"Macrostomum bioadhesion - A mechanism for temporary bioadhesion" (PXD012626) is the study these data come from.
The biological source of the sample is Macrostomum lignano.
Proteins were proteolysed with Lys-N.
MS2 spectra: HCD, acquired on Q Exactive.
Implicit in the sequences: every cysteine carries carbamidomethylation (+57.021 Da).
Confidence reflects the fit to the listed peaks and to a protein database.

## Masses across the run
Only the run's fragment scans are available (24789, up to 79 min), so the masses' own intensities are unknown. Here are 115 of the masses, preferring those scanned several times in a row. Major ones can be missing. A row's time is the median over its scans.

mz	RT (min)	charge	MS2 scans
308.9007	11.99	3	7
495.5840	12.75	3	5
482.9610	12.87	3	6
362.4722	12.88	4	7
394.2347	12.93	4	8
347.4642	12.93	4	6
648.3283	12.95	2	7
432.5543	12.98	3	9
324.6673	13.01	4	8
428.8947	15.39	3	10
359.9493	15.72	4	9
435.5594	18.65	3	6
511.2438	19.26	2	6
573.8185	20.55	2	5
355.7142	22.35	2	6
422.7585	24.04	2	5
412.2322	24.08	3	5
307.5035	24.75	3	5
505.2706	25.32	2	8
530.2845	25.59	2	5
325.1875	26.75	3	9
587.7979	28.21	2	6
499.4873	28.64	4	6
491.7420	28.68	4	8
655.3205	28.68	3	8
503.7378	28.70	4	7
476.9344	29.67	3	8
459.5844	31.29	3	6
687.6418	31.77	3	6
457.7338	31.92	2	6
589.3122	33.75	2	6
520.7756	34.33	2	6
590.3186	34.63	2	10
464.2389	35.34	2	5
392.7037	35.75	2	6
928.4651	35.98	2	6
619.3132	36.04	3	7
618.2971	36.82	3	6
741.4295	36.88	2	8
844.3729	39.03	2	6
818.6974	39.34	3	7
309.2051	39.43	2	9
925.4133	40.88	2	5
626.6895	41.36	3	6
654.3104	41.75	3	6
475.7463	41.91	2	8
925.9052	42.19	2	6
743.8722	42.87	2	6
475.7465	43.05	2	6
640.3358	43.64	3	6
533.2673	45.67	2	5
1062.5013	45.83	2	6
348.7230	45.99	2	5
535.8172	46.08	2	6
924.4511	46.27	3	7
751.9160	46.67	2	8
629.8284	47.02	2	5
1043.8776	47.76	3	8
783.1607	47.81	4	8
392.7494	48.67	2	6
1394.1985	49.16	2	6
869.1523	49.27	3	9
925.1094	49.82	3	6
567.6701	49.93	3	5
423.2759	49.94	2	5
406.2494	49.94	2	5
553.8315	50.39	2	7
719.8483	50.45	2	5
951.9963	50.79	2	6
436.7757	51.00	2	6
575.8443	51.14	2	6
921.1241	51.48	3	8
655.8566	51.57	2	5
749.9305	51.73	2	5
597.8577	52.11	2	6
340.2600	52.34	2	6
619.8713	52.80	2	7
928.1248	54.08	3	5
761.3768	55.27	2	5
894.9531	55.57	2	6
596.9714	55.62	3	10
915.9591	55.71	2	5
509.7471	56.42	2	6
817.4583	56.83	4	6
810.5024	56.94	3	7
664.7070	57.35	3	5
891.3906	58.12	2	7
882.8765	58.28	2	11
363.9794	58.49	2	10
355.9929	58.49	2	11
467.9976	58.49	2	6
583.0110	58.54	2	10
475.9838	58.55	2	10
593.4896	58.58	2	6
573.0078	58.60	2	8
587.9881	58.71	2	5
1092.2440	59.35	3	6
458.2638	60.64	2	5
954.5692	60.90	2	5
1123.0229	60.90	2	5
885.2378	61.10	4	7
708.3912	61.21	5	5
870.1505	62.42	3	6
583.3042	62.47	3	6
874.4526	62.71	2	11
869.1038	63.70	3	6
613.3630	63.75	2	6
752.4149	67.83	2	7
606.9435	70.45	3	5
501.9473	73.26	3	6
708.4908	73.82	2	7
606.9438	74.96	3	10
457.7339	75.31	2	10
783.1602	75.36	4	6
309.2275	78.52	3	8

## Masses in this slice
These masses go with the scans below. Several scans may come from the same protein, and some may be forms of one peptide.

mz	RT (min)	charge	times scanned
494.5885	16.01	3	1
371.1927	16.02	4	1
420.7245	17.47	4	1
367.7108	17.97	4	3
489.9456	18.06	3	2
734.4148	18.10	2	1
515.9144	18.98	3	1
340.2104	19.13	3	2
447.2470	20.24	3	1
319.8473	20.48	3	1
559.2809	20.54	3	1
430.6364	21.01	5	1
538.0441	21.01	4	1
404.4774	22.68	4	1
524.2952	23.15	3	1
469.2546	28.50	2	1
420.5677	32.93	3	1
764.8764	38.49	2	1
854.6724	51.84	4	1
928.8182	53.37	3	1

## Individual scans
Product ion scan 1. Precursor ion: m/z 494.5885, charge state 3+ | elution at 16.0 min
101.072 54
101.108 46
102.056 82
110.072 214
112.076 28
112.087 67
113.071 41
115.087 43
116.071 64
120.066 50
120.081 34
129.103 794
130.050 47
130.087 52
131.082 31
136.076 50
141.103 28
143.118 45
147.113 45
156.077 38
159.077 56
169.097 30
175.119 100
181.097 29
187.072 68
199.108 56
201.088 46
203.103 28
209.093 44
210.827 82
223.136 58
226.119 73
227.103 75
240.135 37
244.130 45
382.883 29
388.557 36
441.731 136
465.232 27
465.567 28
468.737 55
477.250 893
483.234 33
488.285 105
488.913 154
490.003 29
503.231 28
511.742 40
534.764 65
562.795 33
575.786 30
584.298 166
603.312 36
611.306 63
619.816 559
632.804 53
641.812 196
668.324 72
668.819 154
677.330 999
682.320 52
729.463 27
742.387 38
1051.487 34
Suggested sequence: KDAVDGHRDRIEA (99%)
From: Spectrin beta chain (BOX15_Mlig003403g1, A0A267EED9)
Fragment ions: a1+ (101.108), Imm-E (102.056), Imm-H (110.072), Imm-R-NH3 (112.087), int. DA-CO (159.077), int. DA (187.072), b4-NH3++ (199.108), y2-H2O+ (201.088), b2-H2O+ (226.119), b2-NH3+ (227.103), b2+ (244.130), y8-NH3++ (468.737), y8++ (477.250), y4+ (488.285), parent-NH3+++ (488.913), y9++ (534.764), b10++ (575.786), y10++ (584.298), y5+ (603.312), y11-NH3++ (611.306), y11++ (619.816), y12-H2O++ (668.324), y12-NH3++ (668.819), y12++ (677.330), y6-NH3+ (742.387), y9-NH3+ (1051.487)

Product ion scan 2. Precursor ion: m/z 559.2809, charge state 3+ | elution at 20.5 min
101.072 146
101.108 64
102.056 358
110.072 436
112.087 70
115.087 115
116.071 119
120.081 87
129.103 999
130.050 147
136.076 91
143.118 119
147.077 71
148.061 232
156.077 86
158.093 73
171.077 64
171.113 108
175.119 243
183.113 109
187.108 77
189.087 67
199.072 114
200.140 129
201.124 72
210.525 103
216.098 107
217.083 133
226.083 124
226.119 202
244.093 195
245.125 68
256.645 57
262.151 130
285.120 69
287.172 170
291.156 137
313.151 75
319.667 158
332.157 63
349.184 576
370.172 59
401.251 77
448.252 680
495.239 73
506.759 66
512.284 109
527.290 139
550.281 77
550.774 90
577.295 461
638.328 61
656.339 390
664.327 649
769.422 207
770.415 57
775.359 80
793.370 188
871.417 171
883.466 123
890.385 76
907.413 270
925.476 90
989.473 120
Suggested sequence: KASPQSGINESEVSSR (99%)
From: Calcium-transporting ATPase (BOX15_Mlig031076g1, A0A267EDT2)
Fragment ions: Imm-Q (101.072), a1+ (101.108), Imm-E (102.056), Imm-R-NH3 (112.087), int. GI-CO (143.118), y1-NH3+ (158.093), int. GI (171.113), y1+ (175.119), b2-NH3+ (183.113), int. VS (187.108), int. ES-CO (189.087), int. ES-H2O (199.072), b2+ (200.140), int. QS (216.098), int. ES (217.083), int. NE-H2O (226.083), int. PQ (226.119), int. NE (244.093), y2-NH3+ (245.125), b5++ (256.645), y2+ (262.151), b3+ (287.172), b6-H2O++ (291.156), int. SPQ (313.151), b7-H2O++ (319.667), y3-NH3+ (332.157), y3+ (349.184), int. PQSG (370.172), y4+ (448.252), b10++ (506.759), b5+ (512.284), y5+ (577.295), b7-H2O+ (638.328), b7+ (656.339), y6+ (664.327), b8+ (769.422), y7-H2O+ (775.359), y7+ (793.370), b9+ (883.466), y8-NH3+ (890.385), y8+ (907.413)

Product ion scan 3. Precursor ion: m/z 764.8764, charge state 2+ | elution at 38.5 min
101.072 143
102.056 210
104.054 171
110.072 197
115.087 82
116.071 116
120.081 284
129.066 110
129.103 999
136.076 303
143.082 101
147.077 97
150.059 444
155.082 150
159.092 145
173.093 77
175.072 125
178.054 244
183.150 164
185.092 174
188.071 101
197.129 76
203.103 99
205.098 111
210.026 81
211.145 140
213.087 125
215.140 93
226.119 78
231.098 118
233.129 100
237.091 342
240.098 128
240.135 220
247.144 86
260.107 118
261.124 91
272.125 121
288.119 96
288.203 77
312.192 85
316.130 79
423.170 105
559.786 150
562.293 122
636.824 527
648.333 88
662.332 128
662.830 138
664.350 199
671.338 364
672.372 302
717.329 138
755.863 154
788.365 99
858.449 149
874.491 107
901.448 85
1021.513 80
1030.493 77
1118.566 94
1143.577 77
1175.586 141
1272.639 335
Suggested sequence: KIMQYPLTTESSM (90%)
From: Large ribosomal subunit protein uL23 N-terminal domain-containing protein (BOX15_Mlig022537g1, A0A267G2U2)
Fragment ions: Imm-Q (101.072), Imm-E (102.056), Imm-M (104.054), Imm-Y (136.076), y1+ (150.059), y2+ (237.091), b5+ (664.350), parent-H2O++ (755.863), b7+ (874.491)

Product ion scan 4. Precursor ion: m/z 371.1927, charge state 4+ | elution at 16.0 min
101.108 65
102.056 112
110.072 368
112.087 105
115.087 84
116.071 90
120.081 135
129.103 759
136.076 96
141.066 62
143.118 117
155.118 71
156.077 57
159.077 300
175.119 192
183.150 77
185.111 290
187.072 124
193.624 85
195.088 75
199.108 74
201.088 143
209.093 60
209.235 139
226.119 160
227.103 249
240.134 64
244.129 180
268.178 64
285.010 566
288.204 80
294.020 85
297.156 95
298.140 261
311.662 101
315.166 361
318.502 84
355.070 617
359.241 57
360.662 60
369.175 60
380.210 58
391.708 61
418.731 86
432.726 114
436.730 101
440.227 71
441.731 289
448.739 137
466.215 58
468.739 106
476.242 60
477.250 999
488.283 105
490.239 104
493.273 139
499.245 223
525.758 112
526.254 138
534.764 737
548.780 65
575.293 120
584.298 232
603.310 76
The same neutral mass as scan 1, in a different charge state and at about the same time. Recurring here: scan 1's b2+, y4+, y5+, y8++, y9++ and y10++.
Suggested sequence: KDAVDGHRDRIEA (99%)
From: Spectrin beta chain (BOX15_Mlig003403g1, A0A267EED9)
Fragment ions: a1+ (101.108), Imm-E (102.056), Imm-H (110.072), Imm-R-NH3 (112.087), int. DA-CO (159.077), int. DA (187.072), int. GH (195.088), b4-NH3++ (199.108), y2-H2O+ (201.088), b2-H2O+ (226.119), b2-NH3+ (227.103), b2+ (244.129), b3-H2O+ (297.156), b3-NH3+ (298.140), b3+ (315.166), y8+++ (318.502), y6++ (380.210), b8++ (440.227), y7++ (448.739), int. DGHR (466.215), y8-NH3++ (468.739), y8++ (477.250), y4+ (488.283), y9-H2O++ (525.758), y9-NH3++ (526.254), y9++ (534.764), y10-H2O++ (575.293), y10++ (584.298), y5+ (603.310)

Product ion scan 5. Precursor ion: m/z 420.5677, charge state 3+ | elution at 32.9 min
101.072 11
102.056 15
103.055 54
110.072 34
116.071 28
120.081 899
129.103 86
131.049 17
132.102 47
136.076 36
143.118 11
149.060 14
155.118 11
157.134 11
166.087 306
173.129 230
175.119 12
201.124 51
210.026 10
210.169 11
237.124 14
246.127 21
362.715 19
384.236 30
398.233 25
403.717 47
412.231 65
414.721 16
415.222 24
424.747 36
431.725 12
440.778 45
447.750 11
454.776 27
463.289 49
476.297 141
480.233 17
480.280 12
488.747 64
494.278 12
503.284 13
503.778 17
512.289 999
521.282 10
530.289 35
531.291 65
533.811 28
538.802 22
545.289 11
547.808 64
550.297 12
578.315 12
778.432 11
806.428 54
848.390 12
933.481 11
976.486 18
Suggested sequence: SLPRRNALDAF (99%)
From: Large ribosomal subunit protein uL23 N-terminal domain-containing protein (BOX15_Mlig022537g1, A0A267G2U2)
Fragment ions: Imm-F (120.081), y1+ (166.087), a2+ (173.129), b2+ (201.124), y2+ (237.124), b6++ (362.715), b7++ (398.233), b8++ (454.776), b9-H2O++ (503.284), b9-NH3++ (503.778), b9++ (512.289), y9-H2O++ (521.282), y9++ (530.289), b10-H2O++ (538.802), b10++ (547.808), y10-NH3++ (578.315), b7-NH3+ (778.432)

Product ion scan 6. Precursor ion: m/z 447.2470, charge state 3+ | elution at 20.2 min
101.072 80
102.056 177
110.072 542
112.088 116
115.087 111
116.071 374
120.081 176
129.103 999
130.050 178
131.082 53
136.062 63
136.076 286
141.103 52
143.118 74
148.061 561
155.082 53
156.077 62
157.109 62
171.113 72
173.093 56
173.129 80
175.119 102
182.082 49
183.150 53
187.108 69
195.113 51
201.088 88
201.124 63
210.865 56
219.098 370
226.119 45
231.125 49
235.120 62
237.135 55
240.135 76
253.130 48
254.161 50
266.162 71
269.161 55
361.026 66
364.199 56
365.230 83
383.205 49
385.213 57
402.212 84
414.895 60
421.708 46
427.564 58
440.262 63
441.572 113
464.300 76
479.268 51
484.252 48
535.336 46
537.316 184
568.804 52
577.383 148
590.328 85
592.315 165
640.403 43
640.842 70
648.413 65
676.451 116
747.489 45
Suggested sequence: RPETYRPPRAP (99%)
From: Large ribosomal subunit protein uL23 N-terminal domain-containing protein (BOX15_Mlig022537g1, A0A267G2U2)
Fragment ions: Imm-E (102.056), Imm-R-NH3 (112.088), y1+ (116.071), Imm-Y (136.076), y2+ (187.108), b2-NH3+ (237.135), b2+ (254.161), y5++ (269.161), b3+ (383.205), b6++ (402.212), y4+ (440.262), parent-NH3+++ (441.572), y8++ (479.268), b4+ (484.252), y5+ (537.316), b9-NH3++ (568.804), y10++ (592.315)

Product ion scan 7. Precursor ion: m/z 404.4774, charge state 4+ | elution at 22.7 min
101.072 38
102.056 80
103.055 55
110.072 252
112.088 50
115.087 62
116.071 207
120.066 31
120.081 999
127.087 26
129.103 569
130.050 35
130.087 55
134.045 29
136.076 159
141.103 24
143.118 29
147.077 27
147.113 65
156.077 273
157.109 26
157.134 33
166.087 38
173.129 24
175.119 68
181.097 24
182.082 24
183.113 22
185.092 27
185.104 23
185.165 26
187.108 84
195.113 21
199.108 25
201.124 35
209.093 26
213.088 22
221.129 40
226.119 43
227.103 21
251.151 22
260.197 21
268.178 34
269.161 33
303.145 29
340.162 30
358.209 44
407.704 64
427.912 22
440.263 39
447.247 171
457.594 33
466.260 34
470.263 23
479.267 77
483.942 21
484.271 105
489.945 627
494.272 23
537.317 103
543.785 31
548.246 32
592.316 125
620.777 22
Against scan 6, this peptide measures about 275.16 Da heavier. The peaks in common include scan 6's y1+, y2+, y4+, y5+, y5++, y8++ and y10++.
Suggested sequence: FKRPETYRPPRAP (99%)
From: Large ribosomal subunit protein uL23 N-terminal domain-containing protein (BOX15_Mlig022537g1, A0A267G2U2)
Fragment ions: Imm-E (102.056), Imm-R-NH3 (112.088), y1+ (116.071), Imm-F (120.081), Imm-Y (136.076), y2+ (187.108), int. PP (195.113), int. PE-CO (199.108), int. PE-H2O (209.093), int. PE (227.103), y5++ (269.161), y4+ (440.263), y11+++ (447.247), y8-H2O++ (470.263), y8++ (479.267), y12+++ (489.945), y5+ (537.317), y9++ (543.785), y10++ (592.316)

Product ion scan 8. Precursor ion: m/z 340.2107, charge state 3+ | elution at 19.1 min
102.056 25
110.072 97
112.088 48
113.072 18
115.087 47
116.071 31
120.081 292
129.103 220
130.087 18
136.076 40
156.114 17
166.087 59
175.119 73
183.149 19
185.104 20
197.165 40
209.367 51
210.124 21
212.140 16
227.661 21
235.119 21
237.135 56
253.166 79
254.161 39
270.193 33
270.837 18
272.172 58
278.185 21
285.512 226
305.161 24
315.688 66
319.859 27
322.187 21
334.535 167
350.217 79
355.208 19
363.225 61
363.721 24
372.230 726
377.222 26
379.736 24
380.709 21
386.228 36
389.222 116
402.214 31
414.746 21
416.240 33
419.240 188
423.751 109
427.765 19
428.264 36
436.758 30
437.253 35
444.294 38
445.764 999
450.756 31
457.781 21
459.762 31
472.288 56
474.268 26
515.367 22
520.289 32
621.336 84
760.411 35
Suggested sequence: KIRTTPRF (99%)
From: Large ribosomal subunit protein uL23 N-terminal domain-containing protein (BOX15_Mlig022537g1, A0A267G2U2)
Fragment ions: Imm-R-NH3 (112.088), Imm-F (120.081), y1+ (166.087), y3++ (210.124), int. PR (254.161), int. IR (270.193), y2-NH3+ (305.161), y2+ (322.187), parent-NH3+++ (334.535), int. TPR (355.208), y6-NH3++ (380.709), y6++ (389.222), y3-NH3+ (402.214), y3+ (419.240), y7-H2O++ (436.758), y7-NH3++ (437.253), y7++ (445.764), int. IRTT (472.288), y4+ (520.289), y5+ (621.336), y6-NH3+ (760.411)

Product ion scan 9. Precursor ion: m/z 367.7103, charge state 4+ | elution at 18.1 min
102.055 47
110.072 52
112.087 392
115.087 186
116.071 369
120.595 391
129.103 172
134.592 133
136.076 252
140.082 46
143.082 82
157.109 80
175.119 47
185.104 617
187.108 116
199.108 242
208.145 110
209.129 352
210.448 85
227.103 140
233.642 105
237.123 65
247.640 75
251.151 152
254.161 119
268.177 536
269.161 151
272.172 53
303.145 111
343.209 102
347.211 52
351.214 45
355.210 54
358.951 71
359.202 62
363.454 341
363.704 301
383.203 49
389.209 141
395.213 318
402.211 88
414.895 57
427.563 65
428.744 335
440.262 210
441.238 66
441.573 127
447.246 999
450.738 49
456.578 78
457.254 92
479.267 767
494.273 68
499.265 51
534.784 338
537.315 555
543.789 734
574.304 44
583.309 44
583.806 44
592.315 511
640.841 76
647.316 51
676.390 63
Relative to scan 6, the neutral mass is about 128.09 Da heavier. Recurring here: that scan's y1+, y2+, y4+, y5+, y5++, y8++ and y10++.
Suggested sequence: KRPETYRPPRAP (99%)
From: Large ribosomal subunit protein uL23 N-terminal domain-containing protein (BOX15_Mlig022537g1, A0A267G2U2)
Fragment ions: Imm-E (102.055), Imm-R-NH3 (112.087), y1+ (116.071), b2-NH3++ (134.592), Imm-Y (136.076), y2+ (187.108), int. PE-CO (199.108), int. PE (227.103), b4-NH3++ (247.640), int. RP (254.161), b2-NH3+ (268.177), y5++ (269.161), y3+ (343.209), y6++ (347.211), int. RPP (351.214), parent-NH3++++ (363.454), parent-NH3++++ iso1 (363.704), int. RPE (383.203), y10+++ (395.213), y7++ (428.744), y4+ (440.262), y11+++ (447.246), b7-H2O++ (457.254), y8++ (479.267), b4-NH3+ (494.273), y9-H2O++ (534.784), y5+ (537.315), y9++ (543.789), y10-H2O++ (583.309), y10-NH3++ (583.806), y10++ (592.315), int. PETYR (647.316), y6-NH3+ (676.390)

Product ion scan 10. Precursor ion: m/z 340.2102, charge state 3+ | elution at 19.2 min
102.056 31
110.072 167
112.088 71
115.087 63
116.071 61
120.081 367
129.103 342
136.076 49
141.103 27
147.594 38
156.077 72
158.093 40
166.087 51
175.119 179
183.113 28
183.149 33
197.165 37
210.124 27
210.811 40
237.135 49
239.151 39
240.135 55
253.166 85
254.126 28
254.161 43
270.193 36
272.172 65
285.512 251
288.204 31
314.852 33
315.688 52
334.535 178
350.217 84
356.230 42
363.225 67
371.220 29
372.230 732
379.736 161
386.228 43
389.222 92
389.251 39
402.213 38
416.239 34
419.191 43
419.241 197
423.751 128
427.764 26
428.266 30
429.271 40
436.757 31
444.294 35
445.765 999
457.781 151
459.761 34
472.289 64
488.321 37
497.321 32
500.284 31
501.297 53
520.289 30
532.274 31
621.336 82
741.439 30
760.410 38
Same precursor as scan 8 and at about the same time. The peaks in common include that scan's y1+, y3+, y3++, y4+, y5+, y6++ and y7++.
Suggested sequence: KIRTTPRF (99%)
From: Large ribosomal subunit protein uL23 N-terminal domain-containing protein (BOX15_Mlig022537g1, A0A267G2U2)
Fragment ions: Imm-R-NH3 (112.088), Imm-F (120.081), y1+ (166.087), y3++ (210.124), parent-NH3+++ (334.535), y6++ (389.222), y3-NH3+ (402.213), y3+ (419.241), y7-H2O++ (436.757), y7++ (445.765), int. IRTT (472.289), y4+ (520.289), y5+ (621.336), y6-NH3+ (760.410)

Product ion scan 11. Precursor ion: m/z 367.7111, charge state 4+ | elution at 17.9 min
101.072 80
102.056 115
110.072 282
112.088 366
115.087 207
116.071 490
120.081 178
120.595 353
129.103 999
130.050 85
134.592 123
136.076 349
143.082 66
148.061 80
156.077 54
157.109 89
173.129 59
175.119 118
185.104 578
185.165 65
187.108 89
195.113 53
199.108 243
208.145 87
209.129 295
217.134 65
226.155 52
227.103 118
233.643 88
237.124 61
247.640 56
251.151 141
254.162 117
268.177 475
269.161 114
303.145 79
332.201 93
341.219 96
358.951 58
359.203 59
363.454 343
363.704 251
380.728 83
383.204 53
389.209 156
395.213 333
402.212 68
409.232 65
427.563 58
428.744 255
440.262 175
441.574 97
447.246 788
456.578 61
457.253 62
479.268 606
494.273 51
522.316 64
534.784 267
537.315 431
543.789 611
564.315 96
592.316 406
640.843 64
The same precursor as scan 9 and at about the same time. Shared peaks include that scan's y5+, y5++, y7++, y8++, y9++, y10++, y10+++ and y11+++.
Suggested sequence: KRPETYRPPRAP (99%)
From: Large ribosomal subunit protein uL23 N-terminal domain-containing protein (BOX15_Mlig022537g1, A0A267G2U2)
Fragment ions: Imm-E (102.056), Imm-R-NH3 (112.088), y1+ (116.071), b2-NH3++ (134.592), Imm-Y (136.076), y2+ (187.108), int. PP (195.113), int. PE-CO (199.108), int. PE (227.103), b4-NH3++ (247.640), int. RP (254.162), b2-NH3+ (268.177), y5++ (269.161), parent-NH3++++ (363.454), parent-NH3++++ iso1 (363.704), int. RPE (383.204), y10+++ (395.213), y7++ (428.744), y4+ (440.262), y11+++ (447.246), b7-H2O++ (457.253), y8++ (479.268), b4-NH3+ (494.273), y9-H2O++ (534.784), y5+ (537.315), y9++ (543.789), y10++ (592.316)

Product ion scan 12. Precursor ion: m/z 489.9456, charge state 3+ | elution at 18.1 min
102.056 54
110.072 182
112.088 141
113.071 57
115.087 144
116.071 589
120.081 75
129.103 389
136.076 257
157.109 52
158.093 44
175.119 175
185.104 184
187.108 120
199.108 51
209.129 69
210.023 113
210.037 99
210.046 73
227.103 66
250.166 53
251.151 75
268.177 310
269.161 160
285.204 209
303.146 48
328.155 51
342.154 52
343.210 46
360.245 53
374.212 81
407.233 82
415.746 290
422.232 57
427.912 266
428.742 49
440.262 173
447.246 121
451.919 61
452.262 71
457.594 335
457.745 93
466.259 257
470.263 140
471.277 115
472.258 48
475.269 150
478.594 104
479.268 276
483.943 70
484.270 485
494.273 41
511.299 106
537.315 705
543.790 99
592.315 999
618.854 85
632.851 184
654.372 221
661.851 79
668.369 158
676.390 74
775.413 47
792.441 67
Same neutral mass as scan 11, at another charge and at about the same time. The peaks in common include scan 11's y4+, y5+, y5++, y7++, y8++, y9++, y10++ and y11+++.
Suggested sequence: KRPETYRPPRAP (99%)
From: Large ribosomal subunit protein uL23 N-terminal domain-containing protein (BOX15_Mlig022537g1, A0A267G2U2)
Fragment ions: Imm-E (102.056), Imm-R-NH3 (112.088), y1+ (116.071), Imm-Y (136.076), y2+ (187.108), int. PE-CO (199.108), int. PE (227.103), b2-NH3+ (268.177), y5++ (269.161), b2+ (285.204), y3+ (343.210), y7++ (428.742), y4+ (440.262), y11+++ (447.246), b7-NH3++ (457.745), b7++ (466.259), y8-H2O++ (470.263), y8++ (479.268), parent-H2O+++ (483.943), parent-NH3+++ (484.270), b4-NH3+ (494.273), b4+ (511.299), y5+ (537.315), y9++ (543.790), y10++ (592.315), b10-NH3++ (632.851), y11-NH3++ (661.851), b11-NH3++ (668.369), y6-NH3+ (676.390), b6+ (775.413)

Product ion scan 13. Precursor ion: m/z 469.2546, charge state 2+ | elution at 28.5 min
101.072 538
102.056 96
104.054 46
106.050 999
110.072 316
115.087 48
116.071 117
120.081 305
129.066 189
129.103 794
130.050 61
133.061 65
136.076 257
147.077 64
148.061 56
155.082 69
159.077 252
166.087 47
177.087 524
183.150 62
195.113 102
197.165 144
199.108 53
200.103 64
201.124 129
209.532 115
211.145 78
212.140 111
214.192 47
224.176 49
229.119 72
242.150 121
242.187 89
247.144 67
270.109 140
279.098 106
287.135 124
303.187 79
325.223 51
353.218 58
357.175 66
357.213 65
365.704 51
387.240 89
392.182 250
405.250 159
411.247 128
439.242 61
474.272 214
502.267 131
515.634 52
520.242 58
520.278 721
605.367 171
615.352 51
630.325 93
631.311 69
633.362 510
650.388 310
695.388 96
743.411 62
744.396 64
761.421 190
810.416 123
Suggested sequence: KLYDIQAS (99%)
From: Large ribosomal subunit protein uL23 N-terminal domain-containing protein (BOX15_Mlig022537g1, A0A267G2U2)
Fragment ions: Imm-Q (101.072), y1+ (106.050), Imm-Y (136.076), y2-H2O+ (159.077), y2+ (177.087), int. QA (200.103), int. DI-CO (201.124), a2+ (214.192), b2-H2O+ (224.176), int. DI (229.119), int. IQ (242.150), b2+ (242.187), int. YD (279.098), y3-H2O+ (287.135), int. DIQ (357.175), b3-H2O+ (387.240), int. LYD (392.182), b3+ (405.250), b4-H2O+ (502.267), int. YDIQ (520.242), b4+ (520.278), a5+ (605.367), b5-H2O+ (615.352), b5+ (633.362), b6-H2O+ (743.411), b6-NH3+ (744.396), b6+ (761.421)

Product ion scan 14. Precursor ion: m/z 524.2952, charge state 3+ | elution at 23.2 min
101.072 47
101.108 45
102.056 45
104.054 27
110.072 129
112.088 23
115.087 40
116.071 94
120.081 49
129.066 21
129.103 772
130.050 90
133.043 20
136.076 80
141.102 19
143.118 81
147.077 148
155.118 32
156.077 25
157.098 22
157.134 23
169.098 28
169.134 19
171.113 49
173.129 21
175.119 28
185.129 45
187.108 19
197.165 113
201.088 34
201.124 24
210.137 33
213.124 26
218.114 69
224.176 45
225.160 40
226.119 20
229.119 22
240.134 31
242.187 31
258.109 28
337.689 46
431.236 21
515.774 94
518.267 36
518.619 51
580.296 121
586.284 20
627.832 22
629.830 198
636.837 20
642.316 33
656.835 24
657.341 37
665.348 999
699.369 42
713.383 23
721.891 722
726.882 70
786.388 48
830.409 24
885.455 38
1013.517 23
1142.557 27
Suggested sequence: KLAVEQVERSAQRG (99%)
From: Spectrin beta chain (BOX15_Mlig003403g1, A0A267EED9)
Fragment ions: Imm-Q (101.072), a1+ (101.108), Imm-E (102.056), Imm-R-NH3 (112.088), int. AV-CO (143.118), int. LA-CO (157.134), int. AV (171.113), int. LA (185.129), int. VE-CO (201.124), b2-H2O+ (224.176), b2-NH3+ (225.160), int. VE (229.119), b2+ (242.187), int. EQ (258.109), y6++ (337.689), y4+ (431.236), y9++ (515.774), y5+ (518.267), parent-NH3+++ (518.619), y10++ (580.296), y11++ (629.830), y12-NH3++ (656.835), y6-NH3+ (657.341), y12++ (665.348), y13-NH3++ (713.383), y13++ (721.891), y7-NH3+ (786.388), y8-NH3+ (885.455), y9-NH3+ (1013.517), y10-NH3+ (1142.557)

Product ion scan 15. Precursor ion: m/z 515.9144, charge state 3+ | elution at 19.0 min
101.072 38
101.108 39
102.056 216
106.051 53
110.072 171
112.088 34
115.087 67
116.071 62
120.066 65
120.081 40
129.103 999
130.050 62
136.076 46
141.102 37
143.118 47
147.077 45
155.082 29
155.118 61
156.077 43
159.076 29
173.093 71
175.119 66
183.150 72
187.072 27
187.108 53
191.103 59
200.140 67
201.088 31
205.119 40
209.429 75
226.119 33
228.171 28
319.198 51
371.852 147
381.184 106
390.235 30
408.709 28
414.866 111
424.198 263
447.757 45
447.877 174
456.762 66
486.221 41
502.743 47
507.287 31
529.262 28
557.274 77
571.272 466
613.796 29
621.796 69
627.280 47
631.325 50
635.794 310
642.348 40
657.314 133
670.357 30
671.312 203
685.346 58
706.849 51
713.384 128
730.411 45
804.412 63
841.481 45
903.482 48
Suggested sequence: RTLMECRGHEAVS (99%)
From: Calcium-transporting ATPase (BOX15_Mlig031076g1, A0A267EDT2)
Fragment ions: Imm-E (102.056), y1+ (106.051), Imm-H (110.072), Imm-R-NH3 (112.088), y2-H2O+ (187.108), y2+ (205.119), b8++ (502.743), b9++ (571.272), b10-NH3++ (627.280), b5+ (631.325), b10++ (635.794), b11++ (671.312)

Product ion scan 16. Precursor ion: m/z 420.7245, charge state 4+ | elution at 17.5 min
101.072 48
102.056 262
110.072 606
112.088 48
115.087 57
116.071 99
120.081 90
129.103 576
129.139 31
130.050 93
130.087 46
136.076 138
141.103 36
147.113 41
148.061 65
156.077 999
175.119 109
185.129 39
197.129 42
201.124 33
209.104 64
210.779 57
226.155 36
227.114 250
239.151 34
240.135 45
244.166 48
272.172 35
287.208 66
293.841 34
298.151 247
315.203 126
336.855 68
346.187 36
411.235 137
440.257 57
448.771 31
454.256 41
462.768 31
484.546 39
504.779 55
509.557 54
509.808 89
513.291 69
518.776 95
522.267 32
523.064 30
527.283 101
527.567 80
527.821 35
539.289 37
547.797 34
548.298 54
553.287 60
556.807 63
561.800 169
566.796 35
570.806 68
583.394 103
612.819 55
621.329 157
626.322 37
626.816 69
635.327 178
Suggested sequence: KQRHRAFESELAAH (99%)
From: Spectrin beta chain (BOX15_Mlig003403g1, A0A267EED9)
Fragment ions: Imm-Q (101.072), Imm-E (102.056), Imm-H (110.072), Imm-R-NH3 (112.088), Imm-F (120.081), y1+ (156.077), int. LA (185.129), y2-H2O+ (209.104), y2+ (227.114), b2-H2O+ (239.151), b2-NH3+ (240.135), y3+ (298.151), y4+ (411.235), b7-NH3++ (454.256), b7++ (462.768), b8-NH3++ (518.776), y5-H2O+ (522.267), b9-H2O++ (561.800), b9++ (570.806), b10-H2O++ (626.322), b10-NH3++ (626.816), b10++ (635.327)

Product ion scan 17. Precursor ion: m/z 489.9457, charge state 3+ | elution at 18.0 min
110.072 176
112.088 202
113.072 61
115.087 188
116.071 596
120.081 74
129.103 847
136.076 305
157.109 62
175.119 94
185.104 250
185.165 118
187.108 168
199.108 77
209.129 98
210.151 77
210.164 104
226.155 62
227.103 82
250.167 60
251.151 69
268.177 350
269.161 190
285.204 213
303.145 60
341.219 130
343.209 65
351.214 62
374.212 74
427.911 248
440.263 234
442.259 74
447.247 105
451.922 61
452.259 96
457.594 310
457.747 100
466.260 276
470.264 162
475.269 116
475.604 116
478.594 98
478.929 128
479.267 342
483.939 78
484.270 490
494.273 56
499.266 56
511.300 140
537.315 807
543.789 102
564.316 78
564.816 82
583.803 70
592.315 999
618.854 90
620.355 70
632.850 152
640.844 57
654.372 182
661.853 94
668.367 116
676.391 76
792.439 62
The same neutral mass as scan 11, at another charge and at about the same time. The peaks in common include that scan's y2+, y4+, y5+, y5++, y8++, y9++, y10++ and y11+++.
Suggested sequence: KRPETYRPPRAP (99%)
From: Large ribosomal subunit protein uL23 N-terminal domain-containing protein (BOX15_Mlig022537g1, A0A267G2U2)
Fragment ions: Imm-R-NH3 (112.088), y1+ (116.071), Imm-Y (136.076), y2+ (187.108), int. PE-CO (199.108), int. PE (227.103), b2-NH3+ (268.177), y5++ (269.161), b2+ (285.204), y3+ (343.209), int. RPP (351.214), y4+ (440.263), y11+++ (447.247), b7-NH3++ (457.747), b7++ (466.260), y8-H2O++ (470.264), y8++ (479.267), parent-H2O+++ (483.939), parent-NH3+++ (484.270), b4-NH3+ (494.273), b4+ (511.300), y5+ (537.315), y9++ (543.789), y10-NH3++ (583.803), y10++ (592.315), b10-NH3++ (632.850), y11-NH3++ (661.853), b11-NH3++ (668.367), y6-NH3+ (676.391)

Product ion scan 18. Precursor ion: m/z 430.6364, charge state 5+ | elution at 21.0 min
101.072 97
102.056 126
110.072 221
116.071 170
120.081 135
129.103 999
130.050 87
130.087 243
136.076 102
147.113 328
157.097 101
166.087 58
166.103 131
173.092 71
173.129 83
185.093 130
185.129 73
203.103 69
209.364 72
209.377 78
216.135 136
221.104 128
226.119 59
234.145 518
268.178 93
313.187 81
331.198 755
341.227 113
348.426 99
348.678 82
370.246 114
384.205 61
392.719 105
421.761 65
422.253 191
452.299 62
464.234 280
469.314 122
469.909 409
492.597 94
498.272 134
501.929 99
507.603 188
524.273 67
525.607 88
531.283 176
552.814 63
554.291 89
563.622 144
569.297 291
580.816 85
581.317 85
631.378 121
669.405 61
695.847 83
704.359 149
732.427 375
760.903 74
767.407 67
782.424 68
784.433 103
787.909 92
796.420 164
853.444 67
Suggested sequence: KRIAAEDQSHRDLANLPSK (99%)
From: Spectrin beta chain (BOX15_Mlig003403g1, A0A267EED9)
Fragment ions: Imm-Q (101.072), Imm-E (102.056), Imm-H (110.072), y1-H2O+ (129.103), y1-NH3+ (130.087), y1+ (147.113), y3-H2O++ (157.097), y3++ (166.103), int. PS (185.093), int. IA (185.129), y2-H2O+ (216.135), y2+ (234.145), b2-NH3+ (268.178), y3-H2O+ (313.187), y3+ (331.198), b7-NH3++ (384.205), b7++ (392.719), b4-NH3+ (452.299), b12+++ (469.909), b13+++ (507.603), b14+++ (531.283), b15+++ (569.297), b6+ (669.405), b12-NH3++ (695.847), b12++ (704.359), b13++ (760.903), b7-NH3+ (767.407), b7+ (784.433), b14-NH3++ (787.909), b14++ (796.420), b15++ (853.444)

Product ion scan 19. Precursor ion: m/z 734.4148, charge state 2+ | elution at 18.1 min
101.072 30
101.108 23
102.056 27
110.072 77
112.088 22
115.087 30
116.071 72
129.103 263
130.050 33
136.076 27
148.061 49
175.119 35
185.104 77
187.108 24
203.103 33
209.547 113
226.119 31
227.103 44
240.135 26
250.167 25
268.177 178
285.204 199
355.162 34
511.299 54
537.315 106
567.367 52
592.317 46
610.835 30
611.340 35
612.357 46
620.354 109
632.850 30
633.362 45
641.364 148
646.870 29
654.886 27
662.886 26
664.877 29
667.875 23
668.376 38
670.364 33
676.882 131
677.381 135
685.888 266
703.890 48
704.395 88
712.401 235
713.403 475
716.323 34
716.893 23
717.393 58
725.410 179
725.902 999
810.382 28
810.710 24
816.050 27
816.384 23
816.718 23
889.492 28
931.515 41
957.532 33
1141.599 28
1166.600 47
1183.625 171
Same neutral mass as scan 12, at another charge and at about the same time. Recurring here: that scan's b2+, b4+, y1+, y2+, y5+ and y10++.
Suggested sequence: KRPETYRPPRAP (99%)
From: Large ribosomal subunit protein uL23 N-terminal domain-containing protein (BOX15_Mlig022537g1, A0A267G2U2)
Fragment ions: a1+ (101.108), Imm-E (102.056), Imm-R-NH3 (112.088), y1+ (116.071), Imm-Y (136.076), y2+ (187.108), int. PE (227.103), b2-NH3+ (268.177), b2+ (285.204), b4+ (511.299), y5+ (537.315), y10++ (592.317), b5+ (612.357), b10-NH3++ (632.850), b10++ (641.364), b11-H2O++ (667.875), b11-NH3++ (668.376), y11++ (670.364), b11++ (676.882), b11++ iso1 (677.381), parent-H2O++ (725.410), parent-NH3++ (725.902), b7+ (931.515), y8+ (957.532), y10-NH3+ (1166.600), y10+ (1183.625)

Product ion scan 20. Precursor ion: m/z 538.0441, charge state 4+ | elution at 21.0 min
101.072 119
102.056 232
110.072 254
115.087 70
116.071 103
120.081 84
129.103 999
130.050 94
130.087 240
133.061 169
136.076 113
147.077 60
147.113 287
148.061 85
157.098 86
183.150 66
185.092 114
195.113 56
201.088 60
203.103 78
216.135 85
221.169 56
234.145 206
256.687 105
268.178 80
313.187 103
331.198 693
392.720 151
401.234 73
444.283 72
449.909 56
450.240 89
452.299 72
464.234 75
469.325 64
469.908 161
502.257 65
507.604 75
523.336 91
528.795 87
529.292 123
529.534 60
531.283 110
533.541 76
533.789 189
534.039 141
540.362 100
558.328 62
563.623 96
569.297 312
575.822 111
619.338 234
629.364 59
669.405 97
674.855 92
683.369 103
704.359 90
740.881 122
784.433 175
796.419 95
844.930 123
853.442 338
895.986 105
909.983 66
Same neutral mass as scan 18, in a different charge state and at about the same time. Recurring here: scan 18's b13+++, b14++, b14+++, b15++, b15+++, y1+, y2+ and y3+.
Suggested sequence: KRIAAEDQSHRDLANLPSK (99%)
From: Spectrin beta chain (BOX15_Mlig003403g1, A0A267EED9)
Fragment ions: Imm-Q (101.072), Imm-E (102.056), Imm-H (110.072), y1-H2O+ (129.103), y1-NH3+ (130.087), y1+ (147.113), y3-H2O++ (157.098), int. PS (185.092), int. AE (201.088), y2-H2O+ (216.135), y2+ (234.145), b2-NH3+ (268.178), y3-H2O+ (313.187), y3+ (331.198), b7++ (392.720), y4+ (444.283), b4-NH3+ (452.299), b4+ (469.325), b12+++ (469.908), b13+++ (507.604), b5-NH3+ (523.336), b14+++ (531.283), parent-H2O++++ (533.541), parent-NH3++++ (533.789), parent-NH3++++ iso1 (534.039), b5+ (540.362), y5+ (558.328), b15+++ (569.297), y10++ (575.822), y11++ (619.338), y6+ (629.364), b6+ (669.405), y12-NH3++ (674.855), y12++ (683.369), b12++ (704.359), y13++ (740.881), b7+ (784.433), b14++ (796.419), b15-NH3++ (844.930), b15++ (853.442), b16++ (909.983)

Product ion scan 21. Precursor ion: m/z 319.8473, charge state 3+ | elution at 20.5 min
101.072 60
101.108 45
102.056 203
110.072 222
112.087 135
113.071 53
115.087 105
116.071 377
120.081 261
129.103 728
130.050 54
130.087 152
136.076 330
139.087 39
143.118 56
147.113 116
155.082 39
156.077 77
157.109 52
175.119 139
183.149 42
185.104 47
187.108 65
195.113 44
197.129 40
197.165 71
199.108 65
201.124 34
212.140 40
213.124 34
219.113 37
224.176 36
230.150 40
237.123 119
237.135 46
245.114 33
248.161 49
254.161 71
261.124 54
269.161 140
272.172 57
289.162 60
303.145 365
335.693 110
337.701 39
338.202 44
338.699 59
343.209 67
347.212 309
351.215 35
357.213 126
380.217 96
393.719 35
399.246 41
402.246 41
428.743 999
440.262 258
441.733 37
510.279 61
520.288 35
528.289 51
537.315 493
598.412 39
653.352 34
Compared with scan 6, this peptide measures about 382.20 Da lighter. Recurring here: that scan's y1+, y2+, y4+, y5+ and y5++.
Suggested sequence: TYRPPRAP (99%)
From: Large ribosomal subunit protein uL23 N-terminal domain-containing protein (BOX15_Mlig022537g1, A0A267G2U2)
Fragment ions: Imm-R-NH3 (112.087), y1+ (116.071), Imm-Y (136.076), y2+ (187.108), int. PP (195.113), a2+ (237.123), int. RP (254.161), y5++ (269.161), y6-NH3++ (338.699), y3+ (343.209), y6++ (347.212), int. RPP (351.215), y7++ (428.743), y4+ (440.262), y5-NH3+ (520.288), y5+ (537.315)

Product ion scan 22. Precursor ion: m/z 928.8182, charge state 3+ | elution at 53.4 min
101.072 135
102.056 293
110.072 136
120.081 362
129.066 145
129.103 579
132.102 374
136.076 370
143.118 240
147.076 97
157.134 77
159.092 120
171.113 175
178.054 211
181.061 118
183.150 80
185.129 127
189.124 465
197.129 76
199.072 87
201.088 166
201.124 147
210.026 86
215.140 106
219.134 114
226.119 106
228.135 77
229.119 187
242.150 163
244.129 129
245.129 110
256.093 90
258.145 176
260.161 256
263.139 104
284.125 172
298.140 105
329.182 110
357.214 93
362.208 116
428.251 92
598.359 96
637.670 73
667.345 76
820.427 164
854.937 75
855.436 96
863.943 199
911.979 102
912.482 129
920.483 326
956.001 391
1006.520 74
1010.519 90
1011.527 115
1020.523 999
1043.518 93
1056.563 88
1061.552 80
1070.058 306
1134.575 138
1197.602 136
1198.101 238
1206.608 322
Suggested sequence: KDLAGLQADLNSRQESLAEVESGLAGL (99%)
From: Spectrin beta chain (BOX15_Mlig003403g1, A0A267EED9)
Fragment ions: Imm-Q (101.072), Imm-E (102.056), int. AG (129.066), y1+ (132.102), int. LA-CO (157.134), y2-H2O+ (171.113), int. LA (185.129), y2+ (189.124), int. AE (201.088), int. SL (201.124), b2-H2O+ (226.119), int. LN (228.135), int. DL (229.119), y3-H2O+ (242.150), b2+ (244.129), int. SGL (258.145), y3+ (260.161), int. SGLA (329.182), b3+ (357.214), b4+ (428.251), b6+ (598.359), b15++ (820.427), b16-H2O++ (854.937), b16-NH3++ (855.436), b16++ (863.943), b9+ (912.482), b17++ (920.483), b18++ (956.001), b19-H2O++ (1011.527), b19++ (1020.523), b20-NH3++ (1061.552), b20++ (1070.058), b21++ (1134.575), b23-H2O++ (1197.602), b23-NH3++ (1198.101), b23++ (1206.608)

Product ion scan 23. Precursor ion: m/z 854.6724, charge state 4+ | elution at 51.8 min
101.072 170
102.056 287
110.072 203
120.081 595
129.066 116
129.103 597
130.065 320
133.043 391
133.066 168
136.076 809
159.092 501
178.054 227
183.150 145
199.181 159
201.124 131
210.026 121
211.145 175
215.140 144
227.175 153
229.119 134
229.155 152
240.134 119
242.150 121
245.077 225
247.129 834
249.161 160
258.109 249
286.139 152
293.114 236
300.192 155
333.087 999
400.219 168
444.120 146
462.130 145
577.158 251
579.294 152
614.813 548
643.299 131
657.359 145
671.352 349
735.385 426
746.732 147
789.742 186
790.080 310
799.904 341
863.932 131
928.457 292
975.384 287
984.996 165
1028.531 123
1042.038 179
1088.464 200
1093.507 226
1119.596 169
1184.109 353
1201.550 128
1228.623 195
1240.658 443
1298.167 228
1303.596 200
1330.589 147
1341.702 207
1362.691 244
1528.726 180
Suggested sequence: KTGQKGAEIDEALQEQELLRELDECGDLLD (99%)
From: Spectrin beta chain (BOX15_Mlig003403g1, A0A267EED9)
Fragment ions: Imm-Q (101.072), Imm-E (102.056), Imm-C(cam) (133.043), y2-H2O+ (229.119), y2+ (247.129), int. GAE (258.109), int. GDL (286.139), int. CGD (333.087), int. DECG (462.130), b11++ (579.294), b12++ (614.813), b13++ (671.352), b14++ (735.385), b20+++ (746.732), b21+++ (789.742), b21+++ iso1 (790.080), b15++ (799.904), b16++ (863.932), b17++ (928.457), b18++ (984.996), b10+ (1028.531), b20++ (1119.596), b21++ (1184.109), b12+ (1228.623), b22++ (1240.658), b23++ (1298.167), b13+ (1341.702), b24++ (1362.691), b27++ (1528.726)

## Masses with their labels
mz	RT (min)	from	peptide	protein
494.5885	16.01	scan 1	KDAVDGHRDRIEA	Spectrin beta chain (A0A267EED9)
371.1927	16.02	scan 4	KDAVDGHRDRIEA	Spectrin beta chain (A0A267EED9)
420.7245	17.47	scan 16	KQRHRAFESELAAH	Spectrin beta chain (A0A267EED9)
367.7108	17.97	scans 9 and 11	KRPETYRPPRAP	Large ribosomal subunit protein uL23 N-terminal domain-containing protein (A0A267G2U2)
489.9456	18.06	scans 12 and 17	KRPETYRPPRAP	Large ribosomal subunit protein uL23 N-terminal domain-containing protein (A0A267G2U2)
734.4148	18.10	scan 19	KRPETYRPPRAP	Large ribosomal subunit protein uL23 N-terminal domain-containing protein (A0A267G2U2)
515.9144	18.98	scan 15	RTLMECRGHEAVS	Calcium-transporting ATPase (A0A267EDT2)
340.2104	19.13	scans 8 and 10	KIRTTPRF	Large ribosomal subunit protein uL23 N-terminal domain-containing protein (A0A267G2U2)
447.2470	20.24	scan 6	RPETYRPPRAP	Large ribosomal subunit protein uL23 N-terminal domain-containing protein (A0A267G2U2)
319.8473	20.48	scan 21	TYRPPRAP	Large ribosomal subunit protein uL23 N-terminal domain-containing protein (A0A267G2U2)
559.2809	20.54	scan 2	KASPQSGINESEVSSR	Calcium-transporting ATPase (A0A267EDT2)
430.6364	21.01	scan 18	KRIAAEDQSHRDLANLPSK	Spectrin beta chain (A0A267EED9)
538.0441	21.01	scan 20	KRIAAEDQSHRDLANLPSK	Spectrin beta chain (A0A267EED9)
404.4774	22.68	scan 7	FKRPETYRPPRAP	Large ribosomal subunit protein uL23 N-terminal domain-containing protein (A0A267G2U2)
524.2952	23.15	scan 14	KLAVEQVERSAQRG	Spectrin beta chain (A0A267EED9)
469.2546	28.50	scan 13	KLYDIQAS	Large ribosomal subunit protein uL23 N-terminal domain-containing protein (A0A267G2U2)
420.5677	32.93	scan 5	SLPRRNALDAF	Large ribosomal subunit protein uL23 N-terminal domain-containing protein (A0A267G2U2)
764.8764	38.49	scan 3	KIMQYPLTTESSM	Large ribosomal subunit protein uL23 N-terminal domain-containing protein (A0A267G2U2)
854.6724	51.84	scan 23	KTGQKGAEIDEALQEQELLRELDECGDLLD	Spectrin beta chain (A0A267EED9)
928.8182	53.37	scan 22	KDLAGLQADLNSRQESLAEVESGLAGL	Spectrin beta chain (A0A267EED9)

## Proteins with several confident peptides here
- Scans 1, 4, 14, 16, 18, 20, 22 and 23: 6 peptides of Spectrin beta chain (BOX15_Mlig003403g1, A0A267EED9). These scans cover residues 1496-1528, 1570-1599, 2385-2397, 3012-3038 and 3549-3562 of its 4092 residues.
- Scans 2 and 15: 2 peptides of Calcium-transporting ATPase (BOX15_Mlig031076g1, A0A267EDT2). These scans cover residues 18-30 and 47-62 of its 1197 residues.
- Scans 3, 5, 6, 7, 8, 9, 10, 11, 12, 13, 17, 19 and 21: 8 peptides of Large ribosomal subunit protein uL23 N-terminal domain-containing protein (BOX15_Mlig022537g1, A0A267G2U2). These scans cover residues 21-40, 46-69 and 97-104 of its 138 residues.